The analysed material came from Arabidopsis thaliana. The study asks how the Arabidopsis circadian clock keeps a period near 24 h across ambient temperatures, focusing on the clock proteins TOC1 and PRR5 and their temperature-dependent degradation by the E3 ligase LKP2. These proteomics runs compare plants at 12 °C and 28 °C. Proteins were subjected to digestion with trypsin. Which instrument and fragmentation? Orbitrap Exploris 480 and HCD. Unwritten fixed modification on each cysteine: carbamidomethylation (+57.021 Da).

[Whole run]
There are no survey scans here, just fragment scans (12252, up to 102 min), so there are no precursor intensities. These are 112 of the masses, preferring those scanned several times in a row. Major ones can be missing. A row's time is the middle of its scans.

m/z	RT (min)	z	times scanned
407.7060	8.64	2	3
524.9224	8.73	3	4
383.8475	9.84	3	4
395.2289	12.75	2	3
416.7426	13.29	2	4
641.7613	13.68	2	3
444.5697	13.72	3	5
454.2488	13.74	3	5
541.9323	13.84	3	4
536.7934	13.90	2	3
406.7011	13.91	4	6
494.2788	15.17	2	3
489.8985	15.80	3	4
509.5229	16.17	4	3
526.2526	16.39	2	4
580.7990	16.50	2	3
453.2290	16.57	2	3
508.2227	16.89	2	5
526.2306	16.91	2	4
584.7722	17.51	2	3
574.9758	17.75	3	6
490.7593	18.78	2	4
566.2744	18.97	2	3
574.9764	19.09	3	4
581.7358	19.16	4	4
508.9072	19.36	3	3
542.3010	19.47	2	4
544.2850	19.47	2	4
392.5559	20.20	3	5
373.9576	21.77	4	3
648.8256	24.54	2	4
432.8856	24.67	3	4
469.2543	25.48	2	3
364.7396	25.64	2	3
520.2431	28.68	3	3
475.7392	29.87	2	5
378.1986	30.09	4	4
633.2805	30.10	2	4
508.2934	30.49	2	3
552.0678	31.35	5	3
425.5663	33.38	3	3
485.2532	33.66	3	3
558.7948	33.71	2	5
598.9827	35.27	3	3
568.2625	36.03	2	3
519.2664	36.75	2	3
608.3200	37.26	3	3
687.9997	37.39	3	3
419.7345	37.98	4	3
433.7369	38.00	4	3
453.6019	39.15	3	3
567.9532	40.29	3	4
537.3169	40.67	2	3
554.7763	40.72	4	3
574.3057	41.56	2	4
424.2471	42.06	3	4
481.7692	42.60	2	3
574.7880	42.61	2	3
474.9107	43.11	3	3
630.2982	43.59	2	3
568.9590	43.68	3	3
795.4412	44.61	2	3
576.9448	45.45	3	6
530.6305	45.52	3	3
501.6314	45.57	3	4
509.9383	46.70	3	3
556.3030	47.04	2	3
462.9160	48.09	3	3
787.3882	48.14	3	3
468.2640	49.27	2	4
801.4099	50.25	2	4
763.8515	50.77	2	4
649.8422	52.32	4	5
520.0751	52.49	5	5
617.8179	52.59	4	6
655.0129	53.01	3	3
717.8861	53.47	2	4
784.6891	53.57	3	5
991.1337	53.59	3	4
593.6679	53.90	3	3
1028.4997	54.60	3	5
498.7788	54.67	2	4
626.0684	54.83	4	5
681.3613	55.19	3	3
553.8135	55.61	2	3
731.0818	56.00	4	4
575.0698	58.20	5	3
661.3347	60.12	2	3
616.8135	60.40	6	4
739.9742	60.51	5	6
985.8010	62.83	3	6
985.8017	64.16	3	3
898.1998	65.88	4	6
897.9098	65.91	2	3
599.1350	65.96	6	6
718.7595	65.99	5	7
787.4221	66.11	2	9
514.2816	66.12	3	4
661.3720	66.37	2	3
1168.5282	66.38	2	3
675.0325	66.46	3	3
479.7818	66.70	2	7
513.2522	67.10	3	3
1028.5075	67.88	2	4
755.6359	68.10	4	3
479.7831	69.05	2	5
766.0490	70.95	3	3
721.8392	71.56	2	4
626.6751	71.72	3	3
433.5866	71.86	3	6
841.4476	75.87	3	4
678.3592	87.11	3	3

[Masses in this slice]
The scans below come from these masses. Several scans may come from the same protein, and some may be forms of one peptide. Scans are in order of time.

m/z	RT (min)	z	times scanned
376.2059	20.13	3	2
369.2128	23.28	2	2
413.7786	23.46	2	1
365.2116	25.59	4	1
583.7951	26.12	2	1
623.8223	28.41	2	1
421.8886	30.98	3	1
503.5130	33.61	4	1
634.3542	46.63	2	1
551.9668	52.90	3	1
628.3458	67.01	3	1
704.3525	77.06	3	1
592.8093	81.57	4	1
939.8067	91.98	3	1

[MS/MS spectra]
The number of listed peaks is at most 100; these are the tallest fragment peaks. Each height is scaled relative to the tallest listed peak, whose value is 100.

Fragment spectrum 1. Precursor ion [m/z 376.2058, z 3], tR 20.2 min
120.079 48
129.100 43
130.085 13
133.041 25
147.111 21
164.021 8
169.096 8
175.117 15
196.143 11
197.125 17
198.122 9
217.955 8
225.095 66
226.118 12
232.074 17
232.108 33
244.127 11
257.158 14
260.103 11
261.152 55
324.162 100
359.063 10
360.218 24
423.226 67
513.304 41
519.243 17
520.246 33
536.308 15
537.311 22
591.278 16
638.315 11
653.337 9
Peptide candidates:
* SHVVLACVNK, probability 0.99
Source protein: Proteasome subunit alpha type-1-A (PAF1, P34066) (or a close relative)
Matched peaks:
* 147.111 = y1
* 261.152 = y2
* 360.218 = y3
* 520.246 = y4
* 591.278 = y5
* 225.095 = b2
* 324.162 = b3
* 423.226 = b4
* 536.308 = b5
* 129.100 = y1-H2O
* 130.085 = y1-NH3
* 244.127 = y2-NH3
* 133.041 = C(cam) immonium

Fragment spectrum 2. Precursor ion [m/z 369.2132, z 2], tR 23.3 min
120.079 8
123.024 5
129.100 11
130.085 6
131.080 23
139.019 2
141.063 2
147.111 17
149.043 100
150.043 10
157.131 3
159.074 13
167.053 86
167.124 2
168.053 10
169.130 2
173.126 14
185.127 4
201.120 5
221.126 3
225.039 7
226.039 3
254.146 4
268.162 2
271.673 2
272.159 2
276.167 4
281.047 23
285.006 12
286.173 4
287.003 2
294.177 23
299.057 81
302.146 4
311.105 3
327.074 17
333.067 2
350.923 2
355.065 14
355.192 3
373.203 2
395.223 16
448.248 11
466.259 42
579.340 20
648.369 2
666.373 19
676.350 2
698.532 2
Peptide candidates:
* ASIATFK, probability 0.99
Source protein: Large ribosomal subunit protein uL5c (RPL5, O04603)
Matched peaks:
* 147.111 = y1
* 294.177 = y2
* 395.223 = y3
* 466.259 = y4
* 579.340 = y5
* 666.373 = y6
* 159.074 = b2
* 272.159 = b3
* 129.100 = y1-H2O
* 130.085 = y1-NH3
* 276.167 = y2-H2O
* 448.248 = y4-H2O
* 648.369 = y6-H2O
* 141.063 = b2-H2O
* 254.146 = b3-H2O
* 131.080 = a2
* 268.162 = int. IAT-H2O
* 286.173 = int. IAT
* 373.203 = int. SIAT
* 120.079 = F immonium

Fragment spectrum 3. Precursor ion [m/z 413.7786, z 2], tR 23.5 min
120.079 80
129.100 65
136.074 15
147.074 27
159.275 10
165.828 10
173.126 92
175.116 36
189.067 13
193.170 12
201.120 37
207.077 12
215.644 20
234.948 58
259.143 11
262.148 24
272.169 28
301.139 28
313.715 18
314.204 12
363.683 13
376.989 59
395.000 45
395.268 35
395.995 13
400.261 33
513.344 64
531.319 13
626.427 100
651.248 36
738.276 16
Peptide candidates:
* SLLLKPR, probability 0.95
Source protein: Protein ABCI7, chloroplastic (ABCI7, Q9LQK7) (or a close relative)
Matched peaks:
* 175.116 = y1
* 272.169 = y2
* 400.261 = y3
* 513.344 = y4
* 626.427 = y5
* 313.715 = y5^2+
* 201.120 = b2
* 314.204 = b3
* 173.126 = a2

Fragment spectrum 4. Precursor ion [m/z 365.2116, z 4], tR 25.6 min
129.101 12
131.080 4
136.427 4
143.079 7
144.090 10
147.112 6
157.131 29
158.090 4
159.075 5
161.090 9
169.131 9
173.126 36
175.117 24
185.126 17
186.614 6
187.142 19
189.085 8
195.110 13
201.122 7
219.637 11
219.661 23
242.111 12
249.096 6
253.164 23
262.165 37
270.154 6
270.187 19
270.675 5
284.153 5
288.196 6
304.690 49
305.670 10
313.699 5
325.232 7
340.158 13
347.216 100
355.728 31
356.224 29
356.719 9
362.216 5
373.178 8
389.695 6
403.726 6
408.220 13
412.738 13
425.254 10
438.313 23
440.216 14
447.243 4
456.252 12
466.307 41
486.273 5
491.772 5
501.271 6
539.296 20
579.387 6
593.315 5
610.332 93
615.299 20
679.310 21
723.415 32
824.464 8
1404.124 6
Peptide candidates:
* IRPVLTVNKM[Oxidation]DR, probability 0.99
Source protein: Elongation factor 2 (LOS1, Q9ASR1)
Matched peaks:
* 175.117 = y1
* 679.310 = y5
* 340.158 = y5^2+
* 389.695 = y6^2+
* 440.216 = y7^2+
* 270.187 = b2
* 466.307 = b4
* 579.387 = b5
* 158.090 = y1-NH3
* 373.178 = y3-CH4SO
* 501.271 = y4-CH4SO
* 408.220 = y7-CH4SO^2+
* 253.164 = b2-NH3
* 438.313 = a4
Probable co-eluting peptide: LASTIANHIR (3+), giving b2 185.126, y3 425.254, y4 539.296, y5 610.332, y6 723.415, y7 824.464

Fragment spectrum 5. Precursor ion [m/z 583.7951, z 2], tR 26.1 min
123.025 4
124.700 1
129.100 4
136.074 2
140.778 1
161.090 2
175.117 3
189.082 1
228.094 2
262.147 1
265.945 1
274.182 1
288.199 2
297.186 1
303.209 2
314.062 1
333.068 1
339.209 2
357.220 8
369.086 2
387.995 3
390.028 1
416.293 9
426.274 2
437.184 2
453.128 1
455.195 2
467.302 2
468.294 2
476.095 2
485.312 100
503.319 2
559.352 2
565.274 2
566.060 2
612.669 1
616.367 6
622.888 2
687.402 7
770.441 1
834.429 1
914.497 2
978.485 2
Peptide candidates:
* STGSM[Oxidation]AGASILR, probability 0.90
Source protein: E3 ubiquitin-protein ligase UPL1 (UPL1, Q8GY23)
Matched peaks:
* 175.117 = y1
* 288.199 = y2
* 559.352 = y5
* 616.367 = y6
* 687.402 = y7
* 834.429 = y8
* 978.485 = y10
* 189.082 = b2
* 770.441 = y8-CH4SO
* 914.497 = y10-CH4SO
* 228.094 = b3-H2O
* 161.090 = a2

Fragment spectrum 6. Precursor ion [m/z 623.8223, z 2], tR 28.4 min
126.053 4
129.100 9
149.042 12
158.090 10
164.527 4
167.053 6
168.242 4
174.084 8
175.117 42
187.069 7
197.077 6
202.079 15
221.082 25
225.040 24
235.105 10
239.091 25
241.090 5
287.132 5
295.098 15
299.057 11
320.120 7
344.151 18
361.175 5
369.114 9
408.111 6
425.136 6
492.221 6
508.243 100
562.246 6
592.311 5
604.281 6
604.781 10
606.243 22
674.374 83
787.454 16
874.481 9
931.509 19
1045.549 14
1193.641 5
Peptide candidates:
* NSNGSLPTSTIR, probability 0.90
Source protein: Succinate dehydrogenase [ubiquinone] flavoprotein subunit 1, mitochondrial (SDH1-1, O82663)
Matched peaks:
* 175.117 = y1
* 674.374 = y6
* 787.454 = y7
* 874.481 = y8
* 931.509 = y9
* 1045.549 = y10
* 202.079 = b2
* 158.090 = y1-NH3
* 174.084 = a2

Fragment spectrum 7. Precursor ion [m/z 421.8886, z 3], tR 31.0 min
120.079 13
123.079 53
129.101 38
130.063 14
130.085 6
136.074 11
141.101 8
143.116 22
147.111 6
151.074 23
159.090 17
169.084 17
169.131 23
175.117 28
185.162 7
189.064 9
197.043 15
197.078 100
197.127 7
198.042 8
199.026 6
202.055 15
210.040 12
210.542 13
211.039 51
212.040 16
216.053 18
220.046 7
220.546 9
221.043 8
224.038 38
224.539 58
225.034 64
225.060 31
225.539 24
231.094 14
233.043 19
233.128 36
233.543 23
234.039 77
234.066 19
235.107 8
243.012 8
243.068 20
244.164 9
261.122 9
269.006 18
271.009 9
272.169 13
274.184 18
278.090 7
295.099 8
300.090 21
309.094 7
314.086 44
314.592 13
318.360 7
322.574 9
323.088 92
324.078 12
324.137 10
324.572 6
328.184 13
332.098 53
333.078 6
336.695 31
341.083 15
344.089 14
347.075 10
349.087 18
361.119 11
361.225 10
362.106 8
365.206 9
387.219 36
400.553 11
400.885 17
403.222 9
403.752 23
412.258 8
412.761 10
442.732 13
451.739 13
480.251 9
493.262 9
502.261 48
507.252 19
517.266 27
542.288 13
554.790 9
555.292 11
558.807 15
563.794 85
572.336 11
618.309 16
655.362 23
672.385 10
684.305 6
Peptide candidates:
* M[Oxidation]LTETPFRPR, probability 0.99
Source protein: COX VIIa-like protein (C24_LOCUS18713, A0A5S9XUR7)
Matched peaks:
* 175.117 = y1
* 272.169 = y2
* 672.385 = y5
* 336.695 = y5^2+
* 387.219 = y6^2+
* 451.739 = y7^2+
* 502.261 = y8^2+
* 558.807 = y9^2+
* 261.122 = b2
* 655.362 = y5-NH3
* 328.184 = y5-NH3^2+
* 442.732 = y7-H2O^2+
* 493.262 = y8-H2O^2+
* 197.127 = b2-CH4SO
* 233.128 = a2
* 400.553 = precursor-CH4SO^3+
* 120.079 = F immonium

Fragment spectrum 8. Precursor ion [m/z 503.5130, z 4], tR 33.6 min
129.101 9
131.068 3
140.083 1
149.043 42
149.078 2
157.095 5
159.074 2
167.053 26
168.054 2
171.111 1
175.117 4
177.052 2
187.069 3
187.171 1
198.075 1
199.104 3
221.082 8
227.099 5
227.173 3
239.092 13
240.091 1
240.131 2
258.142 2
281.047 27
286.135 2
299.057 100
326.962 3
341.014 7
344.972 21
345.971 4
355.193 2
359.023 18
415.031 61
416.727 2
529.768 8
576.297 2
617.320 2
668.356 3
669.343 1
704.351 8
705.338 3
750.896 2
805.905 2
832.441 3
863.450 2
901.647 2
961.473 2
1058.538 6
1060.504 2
Peptide candidates:
* VGEPEKAEIPEKSEELAR, probability 0.90
Source protein: E3 ubiquitin-protein ligase UPL1 (UPL1, Q8GY23)
Matched peaks:
* 175.117 = y1
* 617.320 = y5
* 704.351 = y6
* 832.441 = y7
* 416.727 = y7^2+
* 961.473 = y8
* 1058.538 = y9
* 529.768 = y9^2+
* 863.450 = y15^2+
* 157.095 = b2
* 286.135 = b3
* 805.905 = y14-H2O^2+
* 129.101 = a2
* 258.142 = a3

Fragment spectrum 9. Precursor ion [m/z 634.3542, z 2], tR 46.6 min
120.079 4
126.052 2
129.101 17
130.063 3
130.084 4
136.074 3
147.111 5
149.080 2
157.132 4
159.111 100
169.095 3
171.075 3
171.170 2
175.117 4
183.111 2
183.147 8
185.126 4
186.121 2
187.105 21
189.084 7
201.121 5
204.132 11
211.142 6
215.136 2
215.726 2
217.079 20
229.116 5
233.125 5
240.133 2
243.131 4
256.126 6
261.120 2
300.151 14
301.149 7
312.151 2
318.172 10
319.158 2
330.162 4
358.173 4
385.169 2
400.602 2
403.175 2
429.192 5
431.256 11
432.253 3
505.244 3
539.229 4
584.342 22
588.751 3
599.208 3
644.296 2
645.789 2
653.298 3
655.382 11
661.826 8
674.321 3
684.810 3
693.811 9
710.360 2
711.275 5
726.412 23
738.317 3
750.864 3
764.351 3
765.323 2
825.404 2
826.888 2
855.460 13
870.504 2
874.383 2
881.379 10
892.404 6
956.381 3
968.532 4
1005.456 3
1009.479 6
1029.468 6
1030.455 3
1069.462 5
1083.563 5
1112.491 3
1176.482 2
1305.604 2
Peptide candidates:
* LADLEAAPAAVAR, probability 0.99
Source protein: Phosphoenolpyruvate carboxylase 3 (PPC3, Q84VW9) (or a close relative)
Matched peaks:
* 175.117 = y1
* 584.342 = y6
* 655.382 = y7
* 726.412 = y8
* 855.460 = y9
* 968.532 = y10
* 1083.563 = y11
* 185.126 = b2
* 300.151 = b3
* 157.132 = a2

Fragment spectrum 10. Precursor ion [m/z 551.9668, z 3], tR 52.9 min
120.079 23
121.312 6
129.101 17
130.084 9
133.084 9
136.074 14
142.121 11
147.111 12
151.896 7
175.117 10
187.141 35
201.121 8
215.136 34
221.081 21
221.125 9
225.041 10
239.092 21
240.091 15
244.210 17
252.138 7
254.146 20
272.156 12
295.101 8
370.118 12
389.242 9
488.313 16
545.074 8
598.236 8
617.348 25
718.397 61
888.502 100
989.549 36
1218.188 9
Peptide candidates: unidentified

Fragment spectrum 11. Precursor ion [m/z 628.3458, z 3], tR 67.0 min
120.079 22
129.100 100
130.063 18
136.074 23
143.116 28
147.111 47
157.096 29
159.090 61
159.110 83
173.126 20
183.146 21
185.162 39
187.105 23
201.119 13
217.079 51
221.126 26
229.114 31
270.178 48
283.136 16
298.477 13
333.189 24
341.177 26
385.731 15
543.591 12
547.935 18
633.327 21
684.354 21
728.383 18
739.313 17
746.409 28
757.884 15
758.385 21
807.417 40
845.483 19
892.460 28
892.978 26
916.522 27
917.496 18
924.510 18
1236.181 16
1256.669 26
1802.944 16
Peptide candidates:
* VGIVEEPDKAVLTQAWK, probability 0.99
Source protein: Bifunctional monothiol glutaredoxin-S16, chloroplastic (GRXS16, Q8H7F6)
Matched peaks:
* 147.111 = y1
* 333.189 = y2
* 633.327 = y5
* 746.409 = y6
* 845.483 = y7
* 916.522 = y8
* 1256.669 = y11
* 757.884 = y13^2+
* 807.417 = y14^2+
* 892.460 = y16^2+
* 157.096 = b2
* 270.178 = b3
* 684.354 = y12-H2O^2+
* 129.100 = a2
* 341.177 = int. PDK
* 159.090 = W immonium
* 758.385 = y13^2+ iso1

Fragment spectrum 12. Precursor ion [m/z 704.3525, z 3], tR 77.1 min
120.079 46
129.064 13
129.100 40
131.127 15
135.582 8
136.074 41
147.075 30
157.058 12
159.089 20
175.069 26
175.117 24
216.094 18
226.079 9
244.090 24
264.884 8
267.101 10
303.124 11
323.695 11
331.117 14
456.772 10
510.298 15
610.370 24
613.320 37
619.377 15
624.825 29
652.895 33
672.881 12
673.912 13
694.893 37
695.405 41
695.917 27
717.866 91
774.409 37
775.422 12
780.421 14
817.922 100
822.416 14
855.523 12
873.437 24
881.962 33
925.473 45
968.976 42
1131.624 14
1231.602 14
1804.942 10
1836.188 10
Peptide candidates:
* SSSSQSIWGGDREFLSIVR, probability 0.90
Source protein: E3 ubiquitin-protein ligase UPL1 (UPL1, Q8GY23)
Matched peaks:
* 175.117 = y1
* 510.298 = y8^2+
* 624.825 = y11^2+
* 717.866 = y12^2+
* 774.409 = y13^2+
* 817.922 = y14^2+
* 881.962 = y15^2+
* 925.473 = y16^2+
* 175.069 = b2
* 968.976 = b18^2+
* 873.437 = y15-NH3^2+
* 157.058 = b2-H2O
* 244.090 = b3-H2O
* 331.117 = b4-H2O
* 147.075 = a2
* 216.094 = int. SQ
* 303.124 = int. SSQ
* 120.079 = F immonium
* 159.089 = W immonium

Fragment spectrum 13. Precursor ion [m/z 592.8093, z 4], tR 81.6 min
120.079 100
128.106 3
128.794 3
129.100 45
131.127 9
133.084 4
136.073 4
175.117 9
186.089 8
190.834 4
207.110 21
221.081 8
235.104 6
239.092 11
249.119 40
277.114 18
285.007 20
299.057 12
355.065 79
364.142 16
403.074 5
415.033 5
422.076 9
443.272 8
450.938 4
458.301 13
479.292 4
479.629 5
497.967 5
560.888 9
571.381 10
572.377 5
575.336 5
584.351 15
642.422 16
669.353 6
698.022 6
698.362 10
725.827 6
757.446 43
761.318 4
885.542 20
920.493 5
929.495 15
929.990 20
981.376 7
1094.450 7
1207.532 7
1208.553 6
Peptide candidates:
* FESFGDSSREDLIKDAILAVR, probability 0.90
Source protein: Proteasome subunit alpha type-1-A (PAF1, P34066)
Matched peaks:
* 175.117 = y1
* 458.301 = y4
* 571.381 = y5
* 642.422 = y6
* 757.446 = y7
* 885.542 = y8
* 443.272 = y8^2+
* 929.495 = y17^2+
* 698.022 = y19^3+
* 277.114 = b2
* 364.142 = b3
* 920.493 = y17-H2O^2+
* 249.119 = a2
* 207.110 = int. SF-CO
* 235.104 = int. SF
* 120.079 = F immonium
* 698.362 = y19^3+ iso1
* 929.990 = y17^2+ iso1

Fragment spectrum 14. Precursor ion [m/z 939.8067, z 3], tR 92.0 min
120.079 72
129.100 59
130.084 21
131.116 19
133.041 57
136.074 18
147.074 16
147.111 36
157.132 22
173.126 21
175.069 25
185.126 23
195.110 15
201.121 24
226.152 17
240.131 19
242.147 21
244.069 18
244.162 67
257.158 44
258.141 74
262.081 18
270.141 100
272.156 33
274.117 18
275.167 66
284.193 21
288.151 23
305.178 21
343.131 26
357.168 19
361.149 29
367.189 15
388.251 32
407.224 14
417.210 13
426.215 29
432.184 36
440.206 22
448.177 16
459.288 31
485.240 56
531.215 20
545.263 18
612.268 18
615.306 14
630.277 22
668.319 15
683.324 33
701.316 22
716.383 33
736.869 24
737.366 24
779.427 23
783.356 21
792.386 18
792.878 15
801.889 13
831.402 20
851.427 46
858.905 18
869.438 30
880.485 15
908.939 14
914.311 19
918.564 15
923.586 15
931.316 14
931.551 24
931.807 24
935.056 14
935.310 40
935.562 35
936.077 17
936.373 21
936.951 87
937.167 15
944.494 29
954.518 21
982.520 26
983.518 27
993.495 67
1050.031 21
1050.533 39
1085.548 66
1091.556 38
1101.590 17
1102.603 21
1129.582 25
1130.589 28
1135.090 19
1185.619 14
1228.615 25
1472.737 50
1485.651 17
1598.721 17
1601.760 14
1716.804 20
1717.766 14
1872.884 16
Peptide candidates:
* SSLCTVAILGVDEPFHFLDQEAIQK, probability 0.99
Source protein: Proteasome subunit alpha type-1-A (PAF1, P34066)
Matched peaks:
* 147.111 = y1
* 275.167 = y2
* 388.251 = y3
* 459.288 = y4
* 716.383 = y6
* 831.402 = y7
* 944.494 = y8
* 1091.556 = y9
* 1228.615 = y10
* 1472.737 = y12
* 736.869 = y12^2+
* 1601.760 = y13
* 1716.804 = y14
* 858.905 = y14^2+
* 1872.884 = y16
* 936.951 = y16^2+
* 993.495 = y17^2+
* 1050.031 = y18^2+
* 1085.548 = y19^2+
* 1135.090 = y20^2+
* 1185.619 = y21^2+
* 175.069 = b2
* 288.151 = b3
* 448.177 = b4
* 1101.590 = b11
* 129.100 = y1-H2O
* 130.084 = y1-NH3
* 257.158 = y2-H2O
* 258.141 = y2-NH3
* 792.386 = y13-H2O^2+
* 792.878 = y13-NH3^2+
* 270.141 = b3-H2O
* 531.215 = b5-H2O
* 630.277 = b6-H2O
* 701.316 = b7-H2O
* 147.074 = a2
* 157.132 = int. AI-CO
* 173.126 = int. SL-CO
* 185.126 = int. AI
* 201.121 = int. SL
* 242.147 = int. IQ
* 262.081 = int. CT
* 272.156 = int. TVA
* 274.117 = int. LC
* 284.193 = int. VAI
* 361.149 = int. SLC
* 432.184 = int. CTVA
* 120.079 = F immonium
* 133.041 = C(cam) immonium
* 737.366 = y12^2+ iso1
* 1050.533 = y18^2+ iso1
* 1102.603 = b11 iso1

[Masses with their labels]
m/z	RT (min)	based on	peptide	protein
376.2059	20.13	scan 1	SHVVLACVNK	PAF1 (or a close relative)
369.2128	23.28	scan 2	ASIATFK	RPL5
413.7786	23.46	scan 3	SLLLKPR	ABCI7 (or a close relative)
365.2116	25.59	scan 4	IRPVLTVNKM[Oxidation]DR	LOS1
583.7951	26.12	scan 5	STGSM[Oxidation]AGASILR	UPL1
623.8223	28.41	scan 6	NSNGSLPTSTIR	SDH1-1
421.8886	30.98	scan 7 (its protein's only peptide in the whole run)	M[Oxidation]LTETPFRPR	COX VIIa-like protein (A0A5S9XUR7) (rests on one peptide)
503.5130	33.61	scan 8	VGEPEKAEIPEKSEELAR	UPL1
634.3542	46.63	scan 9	LADLEAAPAAVAR	PPC3 (or a close relative)
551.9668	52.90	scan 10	not assigned	-
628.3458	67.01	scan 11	VGIVEEPDKAVLTQAWK	GRXS16
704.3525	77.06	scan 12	SSSSQSIWGGDREFLSIVR	UPL1
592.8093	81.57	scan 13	FESFGDSSREDLIKDAILAVR	PAF1
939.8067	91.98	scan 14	SSLCTVAILGVDEPFHFLDQEAIQK	PAF1

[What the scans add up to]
- Scans 1, 13 and 14: 3 peptides of Proteasome subunit alpha type-1-A (PAF1, P34066). These scans cover residues 42-51, 176-196 and 206-230 of its 278 residues. 1 of the peptides could also come from a close relative.
- Scans 5, 8 and 12: 3 peptides of E3 ubiquitin-protein ligase UPL1 (UPL1, Q8GY23). These scans cover residues 926-944, 1794-1811 and 3103-3114 of its 3681 residues.